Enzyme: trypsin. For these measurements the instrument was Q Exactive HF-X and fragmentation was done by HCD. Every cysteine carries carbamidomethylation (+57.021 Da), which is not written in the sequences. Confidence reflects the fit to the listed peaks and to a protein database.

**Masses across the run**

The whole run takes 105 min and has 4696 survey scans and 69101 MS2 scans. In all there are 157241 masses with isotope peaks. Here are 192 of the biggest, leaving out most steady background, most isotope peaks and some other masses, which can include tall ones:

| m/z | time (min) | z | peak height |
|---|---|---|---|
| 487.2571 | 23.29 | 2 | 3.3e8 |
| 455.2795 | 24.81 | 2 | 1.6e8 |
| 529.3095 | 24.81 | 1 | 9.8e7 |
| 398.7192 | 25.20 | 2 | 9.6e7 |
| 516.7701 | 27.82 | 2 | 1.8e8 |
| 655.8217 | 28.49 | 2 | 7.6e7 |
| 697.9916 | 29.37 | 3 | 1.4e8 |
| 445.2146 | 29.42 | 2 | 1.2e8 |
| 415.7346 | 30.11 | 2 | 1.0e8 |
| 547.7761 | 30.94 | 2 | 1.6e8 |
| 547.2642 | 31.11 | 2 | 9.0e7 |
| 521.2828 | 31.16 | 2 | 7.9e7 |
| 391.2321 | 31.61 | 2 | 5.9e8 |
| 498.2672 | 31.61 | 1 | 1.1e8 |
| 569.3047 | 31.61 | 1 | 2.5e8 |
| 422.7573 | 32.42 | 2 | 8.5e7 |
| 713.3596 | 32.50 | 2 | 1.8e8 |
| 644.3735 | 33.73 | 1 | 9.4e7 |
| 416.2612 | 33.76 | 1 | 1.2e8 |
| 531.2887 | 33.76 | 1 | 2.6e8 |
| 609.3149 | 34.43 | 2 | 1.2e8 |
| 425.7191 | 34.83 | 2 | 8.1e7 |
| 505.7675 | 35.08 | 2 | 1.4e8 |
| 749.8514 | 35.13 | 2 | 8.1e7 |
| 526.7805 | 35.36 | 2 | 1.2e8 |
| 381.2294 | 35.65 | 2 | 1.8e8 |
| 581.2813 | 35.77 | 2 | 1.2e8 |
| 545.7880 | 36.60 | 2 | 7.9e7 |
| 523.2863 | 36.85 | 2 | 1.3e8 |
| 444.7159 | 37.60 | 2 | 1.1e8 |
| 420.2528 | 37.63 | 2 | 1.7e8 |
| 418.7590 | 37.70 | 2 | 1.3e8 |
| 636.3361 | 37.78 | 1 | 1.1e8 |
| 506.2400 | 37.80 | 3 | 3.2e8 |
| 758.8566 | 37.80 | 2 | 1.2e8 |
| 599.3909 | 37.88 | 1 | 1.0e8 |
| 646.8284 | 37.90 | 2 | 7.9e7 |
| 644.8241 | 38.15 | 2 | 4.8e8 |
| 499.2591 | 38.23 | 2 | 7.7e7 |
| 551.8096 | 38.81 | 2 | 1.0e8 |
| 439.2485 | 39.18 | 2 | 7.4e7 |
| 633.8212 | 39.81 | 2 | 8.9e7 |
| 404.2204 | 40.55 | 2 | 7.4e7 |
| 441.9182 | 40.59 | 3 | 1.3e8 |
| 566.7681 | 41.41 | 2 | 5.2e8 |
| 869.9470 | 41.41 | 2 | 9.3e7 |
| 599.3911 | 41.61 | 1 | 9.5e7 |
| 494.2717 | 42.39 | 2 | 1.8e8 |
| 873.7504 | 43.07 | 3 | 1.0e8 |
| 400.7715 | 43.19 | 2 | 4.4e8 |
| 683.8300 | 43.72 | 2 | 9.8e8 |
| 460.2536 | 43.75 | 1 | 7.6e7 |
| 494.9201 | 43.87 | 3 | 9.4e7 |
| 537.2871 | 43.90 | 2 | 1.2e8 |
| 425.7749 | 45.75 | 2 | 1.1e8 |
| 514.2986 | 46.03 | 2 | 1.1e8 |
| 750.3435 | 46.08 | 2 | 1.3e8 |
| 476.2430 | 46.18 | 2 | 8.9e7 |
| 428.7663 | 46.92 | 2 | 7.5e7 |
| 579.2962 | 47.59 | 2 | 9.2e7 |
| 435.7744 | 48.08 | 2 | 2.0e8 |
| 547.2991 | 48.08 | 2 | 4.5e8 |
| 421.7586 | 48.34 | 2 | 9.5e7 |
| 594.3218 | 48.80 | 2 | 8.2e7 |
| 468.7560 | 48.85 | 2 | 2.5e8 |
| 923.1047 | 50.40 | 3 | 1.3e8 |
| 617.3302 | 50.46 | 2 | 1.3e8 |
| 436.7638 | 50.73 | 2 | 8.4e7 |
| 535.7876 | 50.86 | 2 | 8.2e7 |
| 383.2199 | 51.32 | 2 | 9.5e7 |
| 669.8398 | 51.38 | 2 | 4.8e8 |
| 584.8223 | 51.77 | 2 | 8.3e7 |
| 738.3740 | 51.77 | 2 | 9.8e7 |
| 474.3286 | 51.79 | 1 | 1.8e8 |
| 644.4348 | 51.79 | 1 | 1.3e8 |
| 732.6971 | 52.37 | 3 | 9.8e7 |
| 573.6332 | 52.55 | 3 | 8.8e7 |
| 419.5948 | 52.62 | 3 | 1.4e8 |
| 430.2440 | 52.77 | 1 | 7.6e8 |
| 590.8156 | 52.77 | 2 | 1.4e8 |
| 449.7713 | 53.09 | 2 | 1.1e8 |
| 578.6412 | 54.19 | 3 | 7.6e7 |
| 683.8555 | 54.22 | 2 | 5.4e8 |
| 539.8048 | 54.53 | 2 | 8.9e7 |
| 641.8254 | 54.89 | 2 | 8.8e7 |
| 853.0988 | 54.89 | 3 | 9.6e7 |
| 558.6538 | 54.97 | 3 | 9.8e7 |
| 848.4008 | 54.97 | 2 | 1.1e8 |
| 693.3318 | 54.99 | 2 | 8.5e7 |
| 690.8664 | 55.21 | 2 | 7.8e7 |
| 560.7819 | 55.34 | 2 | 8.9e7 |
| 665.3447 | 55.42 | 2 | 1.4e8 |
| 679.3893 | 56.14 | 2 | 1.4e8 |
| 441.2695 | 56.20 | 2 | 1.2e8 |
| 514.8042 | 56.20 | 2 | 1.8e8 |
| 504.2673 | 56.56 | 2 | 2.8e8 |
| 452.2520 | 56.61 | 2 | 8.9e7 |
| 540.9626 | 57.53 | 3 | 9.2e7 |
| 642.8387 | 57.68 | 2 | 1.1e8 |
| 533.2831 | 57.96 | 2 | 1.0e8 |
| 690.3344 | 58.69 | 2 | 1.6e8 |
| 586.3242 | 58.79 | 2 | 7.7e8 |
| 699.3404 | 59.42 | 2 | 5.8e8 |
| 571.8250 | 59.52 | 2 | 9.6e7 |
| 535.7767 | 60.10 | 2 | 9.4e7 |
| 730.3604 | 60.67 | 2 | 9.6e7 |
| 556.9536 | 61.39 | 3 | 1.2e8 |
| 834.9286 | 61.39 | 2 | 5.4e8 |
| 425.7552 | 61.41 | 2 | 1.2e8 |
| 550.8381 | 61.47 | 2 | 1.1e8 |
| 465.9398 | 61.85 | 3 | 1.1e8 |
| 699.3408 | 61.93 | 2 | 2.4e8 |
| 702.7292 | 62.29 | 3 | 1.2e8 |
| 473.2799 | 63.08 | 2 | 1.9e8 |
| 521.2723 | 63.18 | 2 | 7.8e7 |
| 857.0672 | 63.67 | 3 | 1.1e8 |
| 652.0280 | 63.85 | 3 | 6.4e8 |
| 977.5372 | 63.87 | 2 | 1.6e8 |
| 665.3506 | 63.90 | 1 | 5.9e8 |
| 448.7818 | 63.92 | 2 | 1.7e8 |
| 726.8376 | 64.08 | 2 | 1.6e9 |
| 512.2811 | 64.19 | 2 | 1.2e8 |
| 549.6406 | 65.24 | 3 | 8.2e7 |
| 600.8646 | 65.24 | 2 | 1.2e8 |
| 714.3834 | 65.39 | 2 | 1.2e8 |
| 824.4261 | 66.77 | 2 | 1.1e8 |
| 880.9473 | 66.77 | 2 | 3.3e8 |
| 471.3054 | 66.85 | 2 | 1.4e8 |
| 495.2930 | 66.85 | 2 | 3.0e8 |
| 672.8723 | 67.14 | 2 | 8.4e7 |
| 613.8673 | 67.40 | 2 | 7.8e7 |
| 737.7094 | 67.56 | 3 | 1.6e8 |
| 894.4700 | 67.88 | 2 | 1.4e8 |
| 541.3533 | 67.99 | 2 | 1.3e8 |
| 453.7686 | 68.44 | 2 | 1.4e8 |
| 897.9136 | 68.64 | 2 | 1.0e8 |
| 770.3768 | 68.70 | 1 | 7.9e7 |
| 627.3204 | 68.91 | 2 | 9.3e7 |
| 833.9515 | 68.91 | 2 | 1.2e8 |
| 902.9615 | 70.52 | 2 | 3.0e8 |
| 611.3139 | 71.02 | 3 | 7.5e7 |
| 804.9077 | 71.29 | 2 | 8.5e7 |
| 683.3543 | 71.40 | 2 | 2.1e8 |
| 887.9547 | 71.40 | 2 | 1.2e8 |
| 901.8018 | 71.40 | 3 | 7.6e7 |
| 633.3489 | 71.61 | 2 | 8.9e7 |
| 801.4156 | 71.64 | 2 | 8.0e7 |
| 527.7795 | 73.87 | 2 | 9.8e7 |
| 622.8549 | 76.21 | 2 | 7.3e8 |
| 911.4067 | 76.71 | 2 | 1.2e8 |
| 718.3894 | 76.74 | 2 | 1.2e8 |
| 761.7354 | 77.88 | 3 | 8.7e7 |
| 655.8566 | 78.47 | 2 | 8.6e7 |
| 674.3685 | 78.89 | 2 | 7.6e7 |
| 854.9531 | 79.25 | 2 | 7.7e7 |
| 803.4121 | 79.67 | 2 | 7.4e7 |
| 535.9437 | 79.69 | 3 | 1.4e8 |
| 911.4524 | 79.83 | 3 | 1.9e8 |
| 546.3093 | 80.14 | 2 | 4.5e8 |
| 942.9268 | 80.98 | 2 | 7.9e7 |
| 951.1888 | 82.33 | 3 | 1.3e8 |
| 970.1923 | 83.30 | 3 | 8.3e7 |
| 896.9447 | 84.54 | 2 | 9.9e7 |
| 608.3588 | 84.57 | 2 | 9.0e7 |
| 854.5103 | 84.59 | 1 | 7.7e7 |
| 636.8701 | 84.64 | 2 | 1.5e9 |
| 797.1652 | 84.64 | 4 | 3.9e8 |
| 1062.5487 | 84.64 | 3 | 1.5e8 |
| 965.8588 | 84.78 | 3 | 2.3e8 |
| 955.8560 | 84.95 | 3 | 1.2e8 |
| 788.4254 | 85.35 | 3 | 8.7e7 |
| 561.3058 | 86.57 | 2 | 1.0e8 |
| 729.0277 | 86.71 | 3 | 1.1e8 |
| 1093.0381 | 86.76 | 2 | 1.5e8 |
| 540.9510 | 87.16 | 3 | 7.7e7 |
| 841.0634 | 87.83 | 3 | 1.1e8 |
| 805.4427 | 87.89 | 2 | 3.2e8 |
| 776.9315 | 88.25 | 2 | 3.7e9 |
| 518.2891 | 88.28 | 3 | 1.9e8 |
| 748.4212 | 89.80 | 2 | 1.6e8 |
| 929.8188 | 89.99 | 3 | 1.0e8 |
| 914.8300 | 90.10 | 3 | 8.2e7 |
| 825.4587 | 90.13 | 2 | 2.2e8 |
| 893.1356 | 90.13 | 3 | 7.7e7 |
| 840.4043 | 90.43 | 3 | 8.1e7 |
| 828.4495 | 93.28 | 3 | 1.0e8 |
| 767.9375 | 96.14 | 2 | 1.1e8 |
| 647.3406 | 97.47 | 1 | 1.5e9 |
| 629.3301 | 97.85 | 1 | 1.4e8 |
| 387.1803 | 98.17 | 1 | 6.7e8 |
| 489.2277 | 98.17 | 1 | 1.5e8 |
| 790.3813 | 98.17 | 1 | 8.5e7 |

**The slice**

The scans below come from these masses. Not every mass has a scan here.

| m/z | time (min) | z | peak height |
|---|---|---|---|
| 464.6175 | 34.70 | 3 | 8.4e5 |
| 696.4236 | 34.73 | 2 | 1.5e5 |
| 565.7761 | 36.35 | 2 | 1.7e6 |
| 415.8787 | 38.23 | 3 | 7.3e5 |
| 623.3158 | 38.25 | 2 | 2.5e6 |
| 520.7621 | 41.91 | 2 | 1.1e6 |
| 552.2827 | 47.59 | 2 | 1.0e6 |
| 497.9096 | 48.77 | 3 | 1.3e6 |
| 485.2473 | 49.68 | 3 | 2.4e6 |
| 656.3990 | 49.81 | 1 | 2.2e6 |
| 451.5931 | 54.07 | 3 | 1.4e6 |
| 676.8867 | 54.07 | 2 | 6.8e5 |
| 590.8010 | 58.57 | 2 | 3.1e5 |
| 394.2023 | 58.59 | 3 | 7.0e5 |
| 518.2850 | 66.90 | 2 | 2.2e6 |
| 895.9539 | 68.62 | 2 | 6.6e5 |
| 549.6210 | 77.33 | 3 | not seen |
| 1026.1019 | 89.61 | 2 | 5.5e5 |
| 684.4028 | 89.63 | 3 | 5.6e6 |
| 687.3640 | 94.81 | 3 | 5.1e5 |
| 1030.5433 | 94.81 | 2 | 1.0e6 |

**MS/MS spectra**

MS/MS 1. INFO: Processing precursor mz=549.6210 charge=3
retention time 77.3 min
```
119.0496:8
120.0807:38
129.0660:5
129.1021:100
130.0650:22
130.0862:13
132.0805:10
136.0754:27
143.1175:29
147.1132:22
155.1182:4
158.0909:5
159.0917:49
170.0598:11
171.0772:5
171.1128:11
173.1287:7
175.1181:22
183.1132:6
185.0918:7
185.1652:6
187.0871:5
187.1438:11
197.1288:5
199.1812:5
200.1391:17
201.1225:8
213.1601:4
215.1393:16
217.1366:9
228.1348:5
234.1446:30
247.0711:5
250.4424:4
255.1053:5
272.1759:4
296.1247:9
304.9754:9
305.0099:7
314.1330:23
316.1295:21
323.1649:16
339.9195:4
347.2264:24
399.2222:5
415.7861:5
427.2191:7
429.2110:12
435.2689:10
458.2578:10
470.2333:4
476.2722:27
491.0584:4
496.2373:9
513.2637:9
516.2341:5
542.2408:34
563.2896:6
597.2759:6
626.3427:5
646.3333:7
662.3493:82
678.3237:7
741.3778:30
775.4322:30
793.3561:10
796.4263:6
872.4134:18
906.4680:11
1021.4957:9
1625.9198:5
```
Ranked matches: {"AKPSEIDMLWELSK": "99%"}
Peaks accounted for: [(129.1021, "y_1-H2O"), (662.3493, "y_5"), (159.0917, "imm W"), (542.2408, "PSEID internal"), (234.1446, "y_2"), (775.4322, "y_6"), (741.3778, "b_7"), (476.2722, "y_4"), (347.2264, "y_3"), (314.1330, "PSE internal"), (147.1132, "y_1"), (316.1295, "WE internal"), (872.4134, "b_8"), (200.1391, "b_2"), (323.1649, "y_5-NH3++"), (130.0862, "y_1-NH3"), (429.2110, "LWE internal"), (906.4680, "y_7"), (458.2578, "y_4-H2O"), (1021.4957, "y_8"), (296.1247, "PSE-H2O internal"), (513.2637, "b_5"), (496.2373, "b_5-NH3"), (201.1225, "LS internal"), (427.2191, "PSEI internal"), (173.1287, "LS-CO internal"), (185.0918, "PS internal"), (183.1132, "b_2-NH3"), (626.3427, "b_6")]

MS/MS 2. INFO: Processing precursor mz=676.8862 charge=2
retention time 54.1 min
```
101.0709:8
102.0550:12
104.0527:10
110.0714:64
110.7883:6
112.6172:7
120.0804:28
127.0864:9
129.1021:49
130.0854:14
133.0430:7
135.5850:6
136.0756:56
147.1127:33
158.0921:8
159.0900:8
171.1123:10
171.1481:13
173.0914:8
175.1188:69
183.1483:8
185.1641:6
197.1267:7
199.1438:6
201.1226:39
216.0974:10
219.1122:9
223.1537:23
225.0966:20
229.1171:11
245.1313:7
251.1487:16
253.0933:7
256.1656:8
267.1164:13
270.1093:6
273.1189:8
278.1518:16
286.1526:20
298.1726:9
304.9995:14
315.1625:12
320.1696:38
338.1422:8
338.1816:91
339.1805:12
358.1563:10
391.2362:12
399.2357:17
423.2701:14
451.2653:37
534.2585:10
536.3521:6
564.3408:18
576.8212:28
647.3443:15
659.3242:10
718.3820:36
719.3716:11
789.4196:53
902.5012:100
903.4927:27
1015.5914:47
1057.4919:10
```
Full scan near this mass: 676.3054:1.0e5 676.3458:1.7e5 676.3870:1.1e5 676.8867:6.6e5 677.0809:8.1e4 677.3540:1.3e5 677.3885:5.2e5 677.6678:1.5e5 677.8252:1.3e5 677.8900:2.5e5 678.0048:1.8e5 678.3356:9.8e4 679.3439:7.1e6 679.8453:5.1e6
Ranked matches: {"ISHILAALQSGSR": "99%"}
Peaks accounted for: [(902.5012, "y_9"), (338.1816, "b_3"), (175.1188, "y_1"), (110.0714, "imm H"), (789.4196, "y_8"), (1015.5914, "y_10"), (201.1226, "b_2"), (320.1696, "b_3-H2O"), (451.2653, "b_4"), (718.3820, "y_7"), (576.8212, "y_11++"), (223.1537, "HI-CO internal"), (225.0966, "SH internal"), (251.1487, "HI internal"), (647.3443, "y_6"), (423.2701, "a_4"), (534.2585, "y_5"), (216.0974, "QS internal"), (256.1656, "LAA internal"), (158.0921, "y_1-NH3"), (273.1189, "QSG internal"), (101.0709, "imm Q")]

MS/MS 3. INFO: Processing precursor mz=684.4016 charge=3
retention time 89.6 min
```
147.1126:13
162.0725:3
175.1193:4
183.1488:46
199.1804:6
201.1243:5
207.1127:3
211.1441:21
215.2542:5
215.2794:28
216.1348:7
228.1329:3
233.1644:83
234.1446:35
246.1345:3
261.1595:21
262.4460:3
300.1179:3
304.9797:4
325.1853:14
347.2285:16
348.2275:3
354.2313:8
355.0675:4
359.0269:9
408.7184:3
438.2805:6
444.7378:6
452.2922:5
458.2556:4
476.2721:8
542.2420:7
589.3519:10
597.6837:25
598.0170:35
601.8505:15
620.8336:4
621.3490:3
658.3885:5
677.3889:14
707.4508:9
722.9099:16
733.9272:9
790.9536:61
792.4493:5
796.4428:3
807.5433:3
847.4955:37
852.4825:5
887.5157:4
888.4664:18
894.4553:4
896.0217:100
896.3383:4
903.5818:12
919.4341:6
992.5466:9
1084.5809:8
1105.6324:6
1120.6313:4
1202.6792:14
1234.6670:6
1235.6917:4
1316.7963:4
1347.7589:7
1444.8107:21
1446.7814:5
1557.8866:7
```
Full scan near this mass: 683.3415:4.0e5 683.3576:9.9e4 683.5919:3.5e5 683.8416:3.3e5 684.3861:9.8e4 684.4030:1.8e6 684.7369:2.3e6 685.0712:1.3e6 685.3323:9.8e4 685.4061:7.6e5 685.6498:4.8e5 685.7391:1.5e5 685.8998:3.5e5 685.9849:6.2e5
Ranked matches: {"FLPLNILRPVPSDIEISK": "99%"}
Peaks accounted for: [(896.0217, "y_16++"), (233.1644, "a_2"), (790.9536, "y_14++"), (183.1488, "LP-CO internal"), (847.4955, "y_15++"), (234.1446, "y_2"), (598.0170, "y_16+++ 13C"), (597.6837, "y_16+++"), (211.1441, "LP internal"), (261.1595, "b_2"), (888.4664, "y_8"), (347.2285, "y_3"), (325.1853, "PLN internal"), (677.3889, "y_12++"), (147.1126, "y_1"), (589.3519, "y_5"), (733.9272, "y_13++"), (707.4508, "PLNILR internal"), (1084.5809, "y_10"), (476.2721, "y_4"), (542.2420, "PSDIE internal"), (216.1348, "y_2-H2O"), (444.7378, "y_8++"), (201.1243, "IS internal"), (458.2556, "y_4-H2O"), (887.5157, "y_16-NH3++"), (300.1179, "PSD internal"), (228.1329, "LN internal")]

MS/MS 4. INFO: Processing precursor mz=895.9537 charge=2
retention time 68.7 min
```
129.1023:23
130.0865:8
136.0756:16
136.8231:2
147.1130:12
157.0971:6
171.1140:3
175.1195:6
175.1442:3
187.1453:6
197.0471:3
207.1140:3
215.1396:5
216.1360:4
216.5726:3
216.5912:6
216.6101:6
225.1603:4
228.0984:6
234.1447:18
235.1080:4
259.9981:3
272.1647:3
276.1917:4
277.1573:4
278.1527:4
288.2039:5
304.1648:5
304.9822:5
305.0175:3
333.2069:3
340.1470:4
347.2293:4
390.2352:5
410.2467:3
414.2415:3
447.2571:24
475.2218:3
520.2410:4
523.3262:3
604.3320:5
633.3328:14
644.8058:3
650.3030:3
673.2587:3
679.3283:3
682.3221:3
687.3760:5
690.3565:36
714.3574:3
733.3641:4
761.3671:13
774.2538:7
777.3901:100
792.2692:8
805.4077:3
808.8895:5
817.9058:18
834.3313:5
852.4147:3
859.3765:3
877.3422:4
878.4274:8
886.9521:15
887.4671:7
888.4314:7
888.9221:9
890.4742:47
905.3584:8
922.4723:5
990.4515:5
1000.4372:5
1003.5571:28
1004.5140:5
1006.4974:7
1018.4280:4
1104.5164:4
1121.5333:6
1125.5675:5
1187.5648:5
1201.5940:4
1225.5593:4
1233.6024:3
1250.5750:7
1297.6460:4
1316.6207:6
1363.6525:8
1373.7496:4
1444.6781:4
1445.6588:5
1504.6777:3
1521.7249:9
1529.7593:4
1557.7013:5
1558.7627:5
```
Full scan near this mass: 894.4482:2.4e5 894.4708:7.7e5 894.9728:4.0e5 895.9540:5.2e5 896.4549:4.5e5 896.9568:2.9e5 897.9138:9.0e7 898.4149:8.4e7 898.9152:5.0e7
Ranked matches: {"GVLGTLEDMRDEQLSK": "99%"}
Peaks accounted for: [(129.1023, "a_2"), (234.1447, "y_2"), (817.9058, "y_14++"), (886.9521, "precursor-H2O++"), (761.3671, "y_13++"), (147.1130, "y_1"), (1521.7249, "y_13"), (1363.6525, "y_11"), (130.0865, "y_1-NH3"), (1250.5750, "y_10"), (1006.4974, "y_8"), (157.0971, "b_2"), (1316.6207, "b_12"), (1121.5333, "y_9"), (1187.5648, "b_11"), (604.3320, "y_5"), (347.2293, "y_3"), (1444.6781, "b_13"), (216.1360, "y_2-H2O"), (523.3262, "b_6-H2O"), (1504.6777, "y_13-NH3"), (410.2467, "b_5-H2O"), (682.3221, "y_11++"), (650.3030, "b_12-NH3++")]

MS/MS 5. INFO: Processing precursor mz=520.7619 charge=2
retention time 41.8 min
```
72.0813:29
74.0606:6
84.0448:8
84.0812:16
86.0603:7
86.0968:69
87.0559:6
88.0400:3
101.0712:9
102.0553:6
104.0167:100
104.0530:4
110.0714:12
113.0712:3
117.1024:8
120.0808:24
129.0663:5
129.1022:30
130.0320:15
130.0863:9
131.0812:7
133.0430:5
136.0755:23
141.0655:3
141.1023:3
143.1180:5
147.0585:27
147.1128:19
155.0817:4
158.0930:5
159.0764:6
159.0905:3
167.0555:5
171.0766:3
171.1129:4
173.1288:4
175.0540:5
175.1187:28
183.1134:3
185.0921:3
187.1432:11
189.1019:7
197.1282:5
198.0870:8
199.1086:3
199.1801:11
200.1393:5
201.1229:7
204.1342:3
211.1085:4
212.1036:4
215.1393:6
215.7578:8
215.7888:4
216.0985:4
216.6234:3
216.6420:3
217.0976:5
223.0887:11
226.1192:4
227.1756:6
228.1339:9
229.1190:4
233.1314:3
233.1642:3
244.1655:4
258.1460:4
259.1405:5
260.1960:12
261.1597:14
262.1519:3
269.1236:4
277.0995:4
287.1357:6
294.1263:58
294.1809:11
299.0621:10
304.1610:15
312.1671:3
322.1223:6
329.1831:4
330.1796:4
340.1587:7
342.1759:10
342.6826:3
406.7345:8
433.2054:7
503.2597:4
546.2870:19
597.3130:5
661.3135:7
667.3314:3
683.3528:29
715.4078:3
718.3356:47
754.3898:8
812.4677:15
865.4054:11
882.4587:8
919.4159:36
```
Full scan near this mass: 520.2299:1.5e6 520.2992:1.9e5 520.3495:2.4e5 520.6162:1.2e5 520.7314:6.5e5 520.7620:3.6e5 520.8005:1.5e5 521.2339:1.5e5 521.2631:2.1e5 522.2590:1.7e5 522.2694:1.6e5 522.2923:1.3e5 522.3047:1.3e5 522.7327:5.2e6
Ranked matches: {"GTGAAPTYFR": "98%"}
Peaks accounted for: [(683.3528, "y_5"), (175.1187, "y_1"), (120.0808, "imm F"), (136.0755, "imm Y"), (342.1759, "y_5++"), (754.3898, "y_6"), (198.0870, "b_3-H2O"), (131.0812, "a_2"), (340.1587, "b_5-H2O"), (74.0606, "imm T"), (159.0764, "b_2"), (287.1357, "b_4"), (158.0930, "y_1-NH3"), (259.1405, "a_4"), (269.1236, "b_4-H2O"), (216.0985, "b_3"), (141.0655, "b_2-H2O")]

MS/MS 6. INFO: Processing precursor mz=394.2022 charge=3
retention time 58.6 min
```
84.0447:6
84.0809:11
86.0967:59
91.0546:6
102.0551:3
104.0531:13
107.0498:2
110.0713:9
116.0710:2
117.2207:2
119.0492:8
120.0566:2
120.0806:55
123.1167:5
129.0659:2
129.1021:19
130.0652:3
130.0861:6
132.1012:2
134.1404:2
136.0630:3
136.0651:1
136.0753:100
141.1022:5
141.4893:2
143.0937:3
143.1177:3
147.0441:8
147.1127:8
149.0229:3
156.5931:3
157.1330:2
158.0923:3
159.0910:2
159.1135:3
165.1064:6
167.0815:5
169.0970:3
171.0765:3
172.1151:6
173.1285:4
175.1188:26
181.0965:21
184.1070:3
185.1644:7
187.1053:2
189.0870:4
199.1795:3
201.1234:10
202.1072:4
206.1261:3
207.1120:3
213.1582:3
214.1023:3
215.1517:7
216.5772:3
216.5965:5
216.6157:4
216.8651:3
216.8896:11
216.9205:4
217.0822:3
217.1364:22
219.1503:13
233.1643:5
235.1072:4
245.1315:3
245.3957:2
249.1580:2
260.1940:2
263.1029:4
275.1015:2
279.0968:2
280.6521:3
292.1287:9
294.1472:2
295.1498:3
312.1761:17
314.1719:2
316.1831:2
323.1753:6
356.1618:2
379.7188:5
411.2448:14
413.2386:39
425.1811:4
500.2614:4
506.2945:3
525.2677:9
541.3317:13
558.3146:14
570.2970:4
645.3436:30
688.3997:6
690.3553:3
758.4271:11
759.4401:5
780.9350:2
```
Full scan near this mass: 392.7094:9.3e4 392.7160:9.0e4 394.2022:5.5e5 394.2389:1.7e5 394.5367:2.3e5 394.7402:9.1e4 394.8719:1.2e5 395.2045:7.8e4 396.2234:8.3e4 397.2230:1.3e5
Ranked matches: {"YQMLSFVHR": "99%"}
Peaks accounted for: [(136.0753, "imm Y"), (86.0967, "imm L/I"), (120.0806, "imm F"), (645.3436, "y_5"), (175.1188, "y_1"), (217.1364, "ML-CO internal"), (312.1761, "y_2"), (558.3146, "y_4"), (411.2448, "y_3"), (104.0531, "imm M"), (758.4271, "y_6"), (201.1234, "LS internal"), (110.0713, "imm H"), (292.1287, "b_2"), (323.1753, "y_5++"), (84.0447, "imm Q-NH3"), (379.7188, "y_6++"), (235.1072, "SF internal"), (173.1285, "LS-CO internal"), (500.2614, "y_8-H2O++"), (206.1261, "y_3++"), (207.1120, "SF-CO internal"), (295.1498, "y_2-NH3"), (158.0923, "y_1-NH3"), (156.5931, "y_2++"), (245.1315, "ML internal"), (275.1015, "b_2-NH3"), (314.1719, "y_5-H2O++")]

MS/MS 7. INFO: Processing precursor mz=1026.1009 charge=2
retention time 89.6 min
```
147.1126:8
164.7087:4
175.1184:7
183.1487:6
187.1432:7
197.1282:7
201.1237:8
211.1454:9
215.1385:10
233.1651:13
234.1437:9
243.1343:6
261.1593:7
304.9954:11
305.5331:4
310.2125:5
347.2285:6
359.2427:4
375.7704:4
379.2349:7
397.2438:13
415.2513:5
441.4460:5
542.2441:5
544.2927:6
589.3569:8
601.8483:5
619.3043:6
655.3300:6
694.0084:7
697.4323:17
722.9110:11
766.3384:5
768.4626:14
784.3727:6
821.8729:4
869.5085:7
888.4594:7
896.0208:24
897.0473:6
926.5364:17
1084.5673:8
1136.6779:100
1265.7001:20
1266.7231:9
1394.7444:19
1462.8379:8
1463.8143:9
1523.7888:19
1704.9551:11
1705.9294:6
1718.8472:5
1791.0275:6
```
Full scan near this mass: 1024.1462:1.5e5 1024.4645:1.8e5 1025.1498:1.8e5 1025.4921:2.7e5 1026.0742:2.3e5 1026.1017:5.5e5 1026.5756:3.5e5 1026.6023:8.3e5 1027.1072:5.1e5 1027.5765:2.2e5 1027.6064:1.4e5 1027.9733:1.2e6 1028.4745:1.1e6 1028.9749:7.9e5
The same neutral mass as scan 3, at another charge and at about the same time. Shared peaks include scan 3's b_2, y_1, y_2, y_3, y_5, y_8 and y_16++.
Ranked matches: {"FLPLNILRPVPSDIEISK": "90%"}
Peaks accounted for: [(896.0208, "y_16++"), (233.1651, "a_2"), (1704.9551, "b_15"), (722.9110, "b_13-H2O++"), (234.1437, "y_2"), (1462.8379, "b_13"), (147.1126, "y_1"), (589.3569, "y_5"), (261.1593, "b_2"), (888.4594, "y_8"), (1791.0275, "y_16"), (347.2285, "y_3"), (655.3300, "PSDIEI internal"), (542.2441, "PSDIE internal")]

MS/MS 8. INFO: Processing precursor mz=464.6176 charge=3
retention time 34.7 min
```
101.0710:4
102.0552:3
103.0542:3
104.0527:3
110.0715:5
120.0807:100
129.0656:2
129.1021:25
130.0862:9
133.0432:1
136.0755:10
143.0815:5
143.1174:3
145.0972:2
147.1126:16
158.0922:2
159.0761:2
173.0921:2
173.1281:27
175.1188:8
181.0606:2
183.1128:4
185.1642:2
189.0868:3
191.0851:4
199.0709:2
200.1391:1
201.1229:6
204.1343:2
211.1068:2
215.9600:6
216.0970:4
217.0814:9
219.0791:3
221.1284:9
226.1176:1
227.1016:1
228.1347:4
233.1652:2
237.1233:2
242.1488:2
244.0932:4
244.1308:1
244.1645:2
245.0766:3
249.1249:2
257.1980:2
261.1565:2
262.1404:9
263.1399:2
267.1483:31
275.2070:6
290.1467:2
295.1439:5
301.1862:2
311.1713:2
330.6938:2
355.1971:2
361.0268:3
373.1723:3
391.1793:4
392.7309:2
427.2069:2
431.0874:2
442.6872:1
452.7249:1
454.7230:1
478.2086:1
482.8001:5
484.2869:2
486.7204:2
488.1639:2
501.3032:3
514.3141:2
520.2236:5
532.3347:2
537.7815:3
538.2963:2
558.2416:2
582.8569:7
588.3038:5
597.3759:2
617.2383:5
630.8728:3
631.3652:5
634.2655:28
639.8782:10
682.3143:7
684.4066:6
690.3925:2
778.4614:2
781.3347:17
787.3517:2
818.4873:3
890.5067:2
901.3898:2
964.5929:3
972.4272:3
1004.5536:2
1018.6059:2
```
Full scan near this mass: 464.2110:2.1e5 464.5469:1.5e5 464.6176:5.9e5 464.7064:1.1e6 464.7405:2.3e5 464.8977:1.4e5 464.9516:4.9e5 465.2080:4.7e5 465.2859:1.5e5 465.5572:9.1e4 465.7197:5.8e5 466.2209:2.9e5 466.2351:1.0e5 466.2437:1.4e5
Ranked matches: {"INTVPRPIPEKK": "99%"}
Peaks accounted for: [(129.1021, "y_1-H2O"), (147.1126, "y_1"), (639.8782, "y_11++"), (130.0862, "y_1-NH3"), (582.8569, "y_10++"), (275.2070, "y_2"), (482.8001, "y_8++"), (631.3652, "y_11-NH3++"), (228.1347, "b_2"), (964.5929, "y_8"), (102.0552, "imm E"), (630.8728, "y_11-H2O++"), (501.3032, "y_4"), (311.1713, "b_3-H2O"), (301.1862, "a_3"), (532.3347, "y_9++"), (257.1980, "y_2-H2O"), (211.1068, "b_2-NH3"), (778.4614, "b_7"), (242.1488, "y_4-H2O++"), (200.1391, "a_2")]

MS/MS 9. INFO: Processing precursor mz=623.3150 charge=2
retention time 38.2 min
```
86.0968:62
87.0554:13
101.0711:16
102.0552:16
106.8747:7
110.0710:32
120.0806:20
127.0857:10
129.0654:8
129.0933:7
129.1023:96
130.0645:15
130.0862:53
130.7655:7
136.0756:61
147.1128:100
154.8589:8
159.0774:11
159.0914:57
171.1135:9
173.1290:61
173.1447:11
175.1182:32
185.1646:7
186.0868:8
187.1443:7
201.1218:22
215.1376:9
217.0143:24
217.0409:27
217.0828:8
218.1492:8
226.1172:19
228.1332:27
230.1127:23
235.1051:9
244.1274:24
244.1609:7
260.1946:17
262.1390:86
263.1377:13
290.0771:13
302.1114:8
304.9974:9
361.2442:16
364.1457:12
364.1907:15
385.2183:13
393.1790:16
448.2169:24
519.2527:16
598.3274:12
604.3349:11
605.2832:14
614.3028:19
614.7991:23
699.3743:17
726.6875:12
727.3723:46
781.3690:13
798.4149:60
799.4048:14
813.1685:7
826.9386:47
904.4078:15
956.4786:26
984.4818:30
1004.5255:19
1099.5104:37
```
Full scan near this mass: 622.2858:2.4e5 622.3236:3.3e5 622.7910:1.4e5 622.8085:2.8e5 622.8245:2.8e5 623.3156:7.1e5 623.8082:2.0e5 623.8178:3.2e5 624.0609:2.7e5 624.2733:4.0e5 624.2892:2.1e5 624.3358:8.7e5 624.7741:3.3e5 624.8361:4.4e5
Ranked matches: {"RVEVNEAWDK": "99%"}
Peaks accounted for: [(147.1128, "y_1"), (129.1023, "y_1-H2O"), (262.1390, "y_2"), (798.4149, "b_7"), (159.0914, "imm W"), (130.0862, "y_1-NH3"), (727.3723, "b_6"), (1099.5104, "b_9"), (984.4818, "b_8"), (448.2169, "y_3"), (244.1274, "y_2-H2O"), (614.7991, "precursor-NH3++"), (614.3028, "precursor-H2O++"), (699.3743, "a_6"), (519.2527, "y_4"), (102.0552, "imm E"), (364.1907, "b_6++"), (385.2183, "b_3"), (87.0554, "imm N"), (781.3690, "b_7-NH3"), (598.3274, "b_5")]

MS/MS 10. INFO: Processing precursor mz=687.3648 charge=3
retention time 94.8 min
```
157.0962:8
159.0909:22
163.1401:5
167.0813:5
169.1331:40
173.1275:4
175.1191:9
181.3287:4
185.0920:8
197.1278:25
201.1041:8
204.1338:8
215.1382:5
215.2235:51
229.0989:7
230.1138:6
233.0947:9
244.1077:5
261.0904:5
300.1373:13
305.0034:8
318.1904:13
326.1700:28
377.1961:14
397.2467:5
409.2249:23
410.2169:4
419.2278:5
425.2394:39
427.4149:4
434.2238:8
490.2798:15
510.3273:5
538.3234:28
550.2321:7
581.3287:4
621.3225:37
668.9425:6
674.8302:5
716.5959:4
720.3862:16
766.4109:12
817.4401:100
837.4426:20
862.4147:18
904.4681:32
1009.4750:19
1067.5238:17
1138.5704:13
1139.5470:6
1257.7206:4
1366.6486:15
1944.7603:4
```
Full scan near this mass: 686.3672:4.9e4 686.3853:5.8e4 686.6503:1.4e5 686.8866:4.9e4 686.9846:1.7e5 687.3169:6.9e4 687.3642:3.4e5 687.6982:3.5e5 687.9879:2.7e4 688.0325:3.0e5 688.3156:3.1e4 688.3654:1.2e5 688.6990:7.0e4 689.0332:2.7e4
Ranked matches: {"GVPVEVIPMAYSPVMLAMR": "99%"}
Peaks accounted for: [(817.4401, "y_7"), (425.2394, "VPVE internal"), (621.3225, "y_5"), (904.4681, "y_8"), (326.1700, "PVE internal"), (538.3234, "PVEVI internal"), (409.2249, "y_7++"), (1067.5238, "y_9"), (720.3862, "y_6"), (1366.6486, "y_12"), (490.2798, "y_4"), (377.1961, "y_3"), (1138.5704, "y_10"), (300.1373, "PMA internal"), (175.1191, "y_1"), (157.0962, "b_2"), (550.2321, "PMAYS internal"), (674.8302, "y_12-H2O++"), (581.3287, "b_6")]

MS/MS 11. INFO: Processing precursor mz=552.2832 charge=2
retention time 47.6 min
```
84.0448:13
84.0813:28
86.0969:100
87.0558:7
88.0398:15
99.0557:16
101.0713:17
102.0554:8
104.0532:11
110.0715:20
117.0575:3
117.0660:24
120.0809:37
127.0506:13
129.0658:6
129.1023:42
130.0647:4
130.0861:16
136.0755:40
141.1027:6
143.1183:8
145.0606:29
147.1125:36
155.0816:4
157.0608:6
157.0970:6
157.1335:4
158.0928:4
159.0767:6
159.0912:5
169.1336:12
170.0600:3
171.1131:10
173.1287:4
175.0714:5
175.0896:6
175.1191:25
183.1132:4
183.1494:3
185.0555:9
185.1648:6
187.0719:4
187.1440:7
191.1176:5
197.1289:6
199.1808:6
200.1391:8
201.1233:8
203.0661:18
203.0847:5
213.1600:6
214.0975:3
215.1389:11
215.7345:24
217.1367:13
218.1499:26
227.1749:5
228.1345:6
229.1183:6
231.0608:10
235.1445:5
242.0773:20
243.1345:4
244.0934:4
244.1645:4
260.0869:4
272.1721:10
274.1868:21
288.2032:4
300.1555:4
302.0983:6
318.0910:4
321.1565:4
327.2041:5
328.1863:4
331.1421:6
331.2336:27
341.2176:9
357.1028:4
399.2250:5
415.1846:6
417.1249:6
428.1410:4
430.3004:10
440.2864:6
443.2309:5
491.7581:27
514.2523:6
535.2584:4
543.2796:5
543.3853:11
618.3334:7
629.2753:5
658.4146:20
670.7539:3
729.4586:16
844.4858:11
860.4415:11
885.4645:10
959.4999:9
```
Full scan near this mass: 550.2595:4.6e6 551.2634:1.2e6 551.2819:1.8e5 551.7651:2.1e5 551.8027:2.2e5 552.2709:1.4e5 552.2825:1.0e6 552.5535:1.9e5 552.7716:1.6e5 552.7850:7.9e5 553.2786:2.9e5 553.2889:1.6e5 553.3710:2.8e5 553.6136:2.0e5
Ranked matches: {"GSDDADLVLAK": "99%"}
Peaks accounted for: [(86.0969, "imm L/I"), (129.1023, "y_1-H2O"), (147.1125, "y_1"), (145.0606, "b_2"), (84.0813, "imm K-NH3"), (331.2336, "y_3"), (218.1499, "y_2"), (117.0660, "a_2"), (658.4146, "y_6"), (242.0773, "b_3-H2O"), (729.4586, "y_7"), (130.0861, "y_1-NH3"), (88.0398, "imm D"), (127.0506, "b_2-H2O"), (543.3853, "y_5"), (844.4858, "y_8"), (430.3004, "y_4"), (959.4999, "y_9"), (201.1233, "y_2-NH3"), (200.1391, "y_2-H2O"), (415.1846, "DADL internal"), (417.1249, "DDAD internal"), (302.0983, "DDA internal"), (399.2250, "ADLV internal"), (543.2796, "precursor-H2O++"), (328.1863, "DLV internal"), (318.0910, "SDD internal"), (260.0869, "b_3"), (428.1410, "b_5-H2O"), (357.1028, "b_4-H2O"), (300.1555, "ADL internal")]

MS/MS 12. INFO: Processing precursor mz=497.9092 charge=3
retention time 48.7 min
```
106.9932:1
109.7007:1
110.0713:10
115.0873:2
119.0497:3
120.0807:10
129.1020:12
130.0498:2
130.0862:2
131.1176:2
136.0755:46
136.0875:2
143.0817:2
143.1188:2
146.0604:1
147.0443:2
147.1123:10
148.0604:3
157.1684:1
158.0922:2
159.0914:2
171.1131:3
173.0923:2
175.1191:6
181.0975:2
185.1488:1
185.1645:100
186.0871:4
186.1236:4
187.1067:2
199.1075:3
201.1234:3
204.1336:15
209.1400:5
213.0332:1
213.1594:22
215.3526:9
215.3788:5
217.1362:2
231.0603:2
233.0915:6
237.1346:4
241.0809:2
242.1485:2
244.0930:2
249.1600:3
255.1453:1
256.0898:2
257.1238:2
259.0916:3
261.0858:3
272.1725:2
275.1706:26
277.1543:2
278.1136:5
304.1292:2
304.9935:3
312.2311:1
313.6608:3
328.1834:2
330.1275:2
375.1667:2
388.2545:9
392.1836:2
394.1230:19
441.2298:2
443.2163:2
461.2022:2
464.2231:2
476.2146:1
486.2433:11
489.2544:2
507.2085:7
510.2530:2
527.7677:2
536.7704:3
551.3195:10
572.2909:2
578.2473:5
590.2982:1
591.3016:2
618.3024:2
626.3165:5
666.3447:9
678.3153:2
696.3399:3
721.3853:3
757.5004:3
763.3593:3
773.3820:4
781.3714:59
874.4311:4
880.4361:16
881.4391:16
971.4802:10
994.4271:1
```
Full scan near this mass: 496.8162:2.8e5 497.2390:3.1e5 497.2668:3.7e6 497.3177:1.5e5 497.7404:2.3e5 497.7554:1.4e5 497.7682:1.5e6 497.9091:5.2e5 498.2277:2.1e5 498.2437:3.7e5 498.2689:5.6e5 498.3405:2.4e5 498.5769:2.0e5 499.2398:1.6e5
Ranked matches: {"YNAATPTFHQWR": "99%"}
Peaks accounted for: [(136.0755, "imm Y"), (486.2433, "y_7++"), (120.0807, "imm F"), (971.4802, "y_7"), (110.0713, "imm H"), (175.1191, "y_1"), (626.3165, "y_4"), (278.1136, "b_2"), (874.4311, "y_6"), (773.3820, "y_5"), (261.0858, "b_2-NH3"), (536.7704, "y_8++"), (313.6608, "y_4++"), (159.0914, "imm W"), (158.0922, "y_1-NH3"), (527.7677, "y_8-H2O++"), (257.1238, "NAA internal"), (489.2544, "y_3"), (572.2909, "y_9++")]

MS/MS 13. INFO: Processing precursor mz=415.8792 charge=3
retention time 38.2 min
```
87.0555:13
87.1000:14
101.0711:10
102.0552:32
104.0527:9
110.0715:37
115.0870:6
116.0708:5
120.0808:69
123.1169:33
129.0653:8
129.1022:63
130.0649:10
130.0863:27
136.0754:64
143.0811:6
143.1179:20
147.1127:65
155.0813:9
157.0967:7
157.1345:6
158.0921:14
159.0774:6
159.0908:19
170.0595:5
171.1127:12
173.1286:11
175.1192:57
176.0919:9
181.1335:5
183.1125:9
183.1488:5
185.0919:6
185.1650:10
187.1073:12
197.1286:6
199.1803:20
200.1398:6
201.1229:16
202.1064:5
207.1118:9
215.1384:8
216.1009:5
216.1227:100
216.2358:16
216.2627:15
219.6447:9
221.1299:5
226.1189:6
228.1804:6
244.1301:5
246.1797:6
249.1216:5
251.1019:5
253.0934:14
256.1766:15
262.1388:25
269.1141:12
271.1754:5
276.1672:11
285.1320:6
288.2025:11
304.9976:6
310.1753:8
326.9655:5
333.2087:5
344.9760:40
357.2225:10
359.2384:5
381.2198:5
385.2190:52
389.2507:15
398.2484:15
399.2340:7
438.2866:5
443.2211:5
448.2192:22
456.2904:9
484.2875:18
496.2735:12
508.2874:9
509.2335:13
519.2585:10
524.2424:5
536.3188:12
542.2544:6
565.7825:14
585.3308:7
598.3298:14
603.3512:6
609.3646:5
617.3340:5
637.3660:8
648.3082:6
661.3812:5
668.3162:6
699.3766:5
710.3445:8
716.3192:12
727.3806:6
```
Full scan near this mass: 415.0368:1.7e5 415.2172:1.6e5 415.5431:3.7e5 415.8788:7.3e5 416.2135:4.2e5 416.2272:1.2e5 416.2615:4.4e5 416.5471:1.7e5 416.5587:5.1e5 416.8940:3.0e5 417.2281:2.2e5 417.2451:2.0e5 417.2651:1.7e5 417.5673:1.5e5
Same neutral mass as scan 9, at another charge and at about the same time. The peaks in common include that scan's b_3, b_5, y_1, y_2, y_3 and y_4.
Ranked matches: {"RVEVNEAWDK": "99%"}
Peaks accounted for: [(120.0808, "b_2-NH3++"), (147.1127, "y_1"), (129.1022, "y_1-H2O"), (385.2190, "b_3"), (102.0552, "imm E"), (130.0863, "y_1-NH3"), (262.1388, "y_2"), (448.2192, "y_3"), (159.0908, "imm W"), (484.2875, "b_4"), (256.1766, "b_2"), (598.3298, "b_5"), (87.0555, "imm N"), (519.2585, "y_4"), (357.2225, "a_3"), (456.2904, "a_4"), (710.3445, "b_6-NH3"), (228.1804, "a_2"), (216.1009, "y_3-NH3++"), (244.1301, "y_2-H2O")]

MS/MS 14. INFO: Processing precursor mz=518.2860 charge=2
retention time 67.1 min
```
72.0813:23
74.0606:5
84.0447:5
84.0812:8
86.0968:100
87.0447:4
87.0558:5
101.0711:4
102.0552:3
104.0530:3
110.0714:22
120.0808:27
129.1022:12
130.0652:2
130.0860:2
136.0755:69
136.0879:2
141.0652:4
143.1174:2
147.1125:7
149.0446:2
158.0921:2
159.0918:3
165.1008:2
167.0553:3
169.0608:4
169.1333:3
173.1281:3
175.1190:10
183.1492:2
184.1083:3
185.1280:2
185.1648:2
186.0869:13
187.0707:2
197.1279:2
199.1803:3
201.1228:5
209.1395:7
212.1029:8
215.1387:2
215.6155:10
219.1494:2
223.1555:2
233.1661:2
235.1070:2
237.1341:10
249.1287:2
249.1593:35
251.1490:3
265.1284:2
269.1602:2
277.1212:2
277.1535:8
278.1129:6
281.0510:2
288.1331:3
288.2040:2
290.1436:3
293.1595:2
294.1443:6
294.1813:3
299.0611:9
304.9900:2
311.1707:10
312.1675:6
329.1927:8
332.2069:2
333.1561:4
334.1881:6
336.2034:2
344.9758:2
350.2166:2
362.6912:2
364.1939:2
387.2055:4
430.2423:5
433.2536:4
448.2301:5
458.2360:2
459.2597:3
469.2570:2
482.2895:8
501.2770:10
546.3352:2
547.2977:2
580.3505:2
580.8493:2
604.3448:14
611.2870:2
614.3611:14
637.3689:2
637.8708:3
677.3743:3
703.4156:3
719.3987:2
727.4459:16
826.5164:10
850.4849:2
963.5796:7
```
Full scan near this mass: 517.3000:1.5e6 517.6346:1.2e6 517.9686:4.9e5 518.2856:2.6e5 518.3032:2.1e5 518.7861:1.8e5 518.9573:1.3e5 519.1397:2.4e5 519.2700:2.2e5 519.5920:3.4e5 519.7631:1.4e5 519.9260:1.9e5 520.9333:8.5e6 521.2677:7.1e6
Ranked matches: {"ANFVPNVFK": "99%"}
Peaks accounted for: [(120.0808, "imm F"), (72.0813, "imm V"), (604.3448, "y_5"), (186.0869, "b_2"), (129.1022, "y_1-H2O"), (84.0812, "imm K-NH3"), (277.1535, "y_2-NH3"), (147.1125, "y_1"), (87.0558, "imm N"), (169.0608, "b_2-NH3"), (333.1561, "b_3"), (294.1813, "y_2"), (703.4156, "y_6"), (130.0860, "y_1-NH3"), (850.4849, "y_7"), (158.0921, "a_2")]
Probable co-eluting peptide: LYNPVHVIIATPGR/3 at m/z 517.30, with y_1 175.1190, y_3 329.1927, y_4 430.2423, y_5 501.2770, y_6 614.3611, y_7 727.4459, y_8 826.5164, y_9 963.5796

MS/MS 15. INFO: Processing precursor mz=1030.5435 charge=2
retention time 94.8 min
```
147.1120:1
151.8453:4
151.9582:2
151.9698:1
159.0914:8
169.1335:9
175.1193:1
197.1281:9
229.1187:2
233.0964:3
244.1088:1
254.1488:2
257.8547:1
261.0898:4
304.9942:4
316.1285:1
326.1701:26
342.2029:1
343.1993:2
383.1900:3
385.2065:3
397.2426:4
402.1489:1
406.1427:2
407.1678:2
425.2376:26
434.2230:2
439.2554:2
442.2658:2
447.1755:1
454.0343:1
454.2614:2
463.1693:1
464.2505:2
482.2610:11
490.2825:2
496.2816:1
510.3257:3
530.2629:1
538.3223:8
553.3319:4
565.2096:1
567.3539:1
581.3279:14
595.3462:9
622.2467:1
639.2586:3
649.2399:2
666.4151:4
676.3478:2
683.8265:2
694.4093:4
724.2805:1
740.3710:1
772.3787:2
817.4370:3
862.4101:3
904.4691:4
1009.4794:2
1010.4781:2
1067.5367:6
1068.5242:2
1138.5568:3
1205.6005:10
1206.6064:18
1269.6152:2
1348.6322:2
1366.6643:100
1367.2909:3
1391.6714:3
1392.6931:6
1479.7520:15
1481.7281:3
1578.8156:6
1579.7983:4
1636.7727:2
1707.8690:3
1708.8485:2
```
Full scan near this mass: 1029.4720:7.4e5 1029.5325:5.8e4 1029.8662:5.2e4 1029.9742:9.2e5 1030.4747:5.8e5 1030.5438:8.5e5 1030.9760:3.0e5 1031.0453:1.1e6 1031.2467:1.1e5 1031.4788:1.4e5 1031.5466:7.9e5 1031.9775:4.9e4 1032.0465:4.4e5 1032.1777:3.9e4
Same neutral mass as scan 10, at another charge and at about the same time. The peaks in common include that scan's b_6, y_1, y_4, y_7, y_8, y_9, y_10 and y_12.
Ranked matches: {"GVPVEVIPMAYSPVMLAMR": "99%"}
Peaks accounted for: [(1366.6643, "y_12"), (326.1701, "PVE internal"), (425.2376, "VPVE internal"), (1479.7520, "y_13"), (581.3279, "b_6"), (482.2610, "b_5"), (197.1281, "VP internal"), (169.1335, "VP-CO internal"), (538.3223, "PVEVI internal"), (1578.8156, "y_14"), (1067.5367, "y_9"), (694.4093, "b_7"), (666.4151, "a_7"), (553.3319, "a_6"), (904.4691, "y_8"), (1138.5568, "y_10"), (817.4370, "y_7"), (1707.8690, "y_15"), (1269.6152, "y_11"), (683.8265, "y_12++"), (254.1488, "b_3"), (229.1187, "VE internal"), (1348.6322, "y_12-H2O"), (439.2554, "EVIP internal"), (454.2614, "a_5"), (490.2825, "y_4"), (464.2505, "b_5-H2O"), (740.3710, "y_13++"), (175.1193, "y_1"), (342.2029, "EVI internal")]

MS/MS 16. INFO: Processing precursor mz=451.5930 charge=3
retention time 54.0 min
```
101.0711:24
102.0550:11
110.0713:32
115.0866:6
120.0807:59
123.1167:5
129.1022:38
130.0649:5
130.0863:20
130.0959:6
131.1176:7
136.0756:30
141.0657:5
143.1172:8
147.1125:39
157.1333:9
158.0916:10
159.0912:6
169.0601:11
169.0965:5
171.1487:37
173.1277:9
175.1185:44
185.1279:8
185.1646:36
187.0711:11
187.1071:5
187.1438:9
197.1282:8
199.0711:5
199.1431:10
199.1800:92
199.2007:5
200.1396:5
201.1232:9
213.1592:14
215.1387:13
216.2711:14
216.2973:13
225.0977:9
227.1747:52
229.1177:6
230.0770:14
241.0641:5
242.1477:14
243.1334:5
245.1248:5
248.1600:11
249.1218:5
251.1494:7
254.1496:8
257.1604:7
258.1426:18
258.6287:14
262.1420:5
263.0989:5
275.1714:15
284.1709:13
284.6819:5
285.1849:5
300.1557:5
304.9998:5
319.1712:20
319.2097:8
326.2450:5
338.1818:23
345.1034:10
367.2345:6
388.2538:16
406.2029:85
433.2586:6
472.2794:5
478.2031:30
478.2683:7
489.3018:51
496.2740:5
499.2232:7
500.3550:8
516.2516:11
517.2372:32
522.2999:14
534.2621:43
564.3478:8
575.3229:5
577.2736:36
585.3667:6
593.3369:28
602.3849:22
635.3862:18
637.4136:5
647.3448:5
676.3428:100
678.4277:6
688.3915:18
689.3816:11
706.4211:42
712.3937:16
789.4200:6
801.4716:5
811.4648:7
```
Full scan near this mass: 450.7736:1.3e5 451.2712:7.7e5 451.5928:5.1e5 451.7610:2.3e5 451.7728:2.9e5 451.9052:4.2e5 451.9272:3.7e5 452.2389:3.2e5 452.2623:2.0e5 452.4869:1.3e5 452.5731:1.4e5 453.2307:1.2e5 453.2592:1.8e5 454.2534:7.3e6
The same neutral mass as scan 2, at another charge and at about the same time. Recurring here: that scan's b_2, b_3, y_1, y_5, y_6 and y_8.
Ranked matches: {"ISHILAALQSGSR": "99%"}
Peaks accounted for: [(406.2029, "y_4"), (175.1185, "y_1"), (534.2621, "y_5"), (706.4211, "b_7"), (517.2372, "y_5-NH3"), (110.0713, "imm H"), (101.0711, "imm Q"), (338.1818, "b_3"), (319.1712, "y_3"), (635.3862, "b_6"), (258.6287, "y_5-H2O++"), (516.2516, "y_5-H2O"), (158.0916, "y_1-NH3"), (201.1232, "b_2"), (173.1277, "a_2"), (564.3478, "b_5"), (433.2586, "b_4-H2O"), (789.4200, "y_8"), (678.4277, "a_7"), (245.1248, "y_2-NH3"), (647.3448, "y_6")]

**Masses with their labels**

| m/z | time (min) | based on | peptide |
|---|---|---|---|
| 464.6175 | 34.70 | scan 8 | INTVPRPIPEKK |
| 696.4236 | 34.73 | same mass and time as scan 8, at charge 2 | INTVPRPIPEKK |
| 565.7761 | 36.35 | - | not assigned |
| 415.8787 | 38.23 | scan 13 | RVEVNEAWDK |
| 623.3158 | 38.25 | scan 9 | RVEVNEAWDK |
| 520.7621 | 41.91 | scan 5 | GTGAAPTYFR |
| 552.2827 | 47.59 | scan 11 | GSDDADLVLAK |
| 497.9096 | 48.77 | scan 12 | YNAATPTFHQWR |
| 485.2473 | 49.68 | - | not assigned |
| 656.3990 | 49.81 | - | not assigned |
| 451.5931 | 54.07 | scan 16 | ISHILAALQSGSR |
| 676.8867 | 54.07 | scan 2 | ISHILAALQSGSR |
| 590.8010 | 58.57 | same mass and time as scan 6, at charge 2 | YQMLSFVHR |
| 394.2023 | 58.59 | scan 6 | YQMLSFVHR |
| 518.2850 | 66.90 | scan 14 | ANFVPNVFK |
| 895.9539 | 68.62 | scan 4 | GVLGTLEDMRDEQLSK |
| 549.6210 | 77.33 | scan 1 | AKPSEIDMLWELSK |
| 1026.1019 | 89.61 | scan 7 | FLPLNILRPVPSDIEISK |
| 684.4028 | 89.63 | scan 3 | FLPLNILRPVPSDIEISK |
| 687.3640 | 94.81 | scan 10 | GVPVEVIPMAYSPVMLAMR |
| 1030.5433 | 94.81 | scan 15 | GVPVEVIPMAYSPVMLAMR |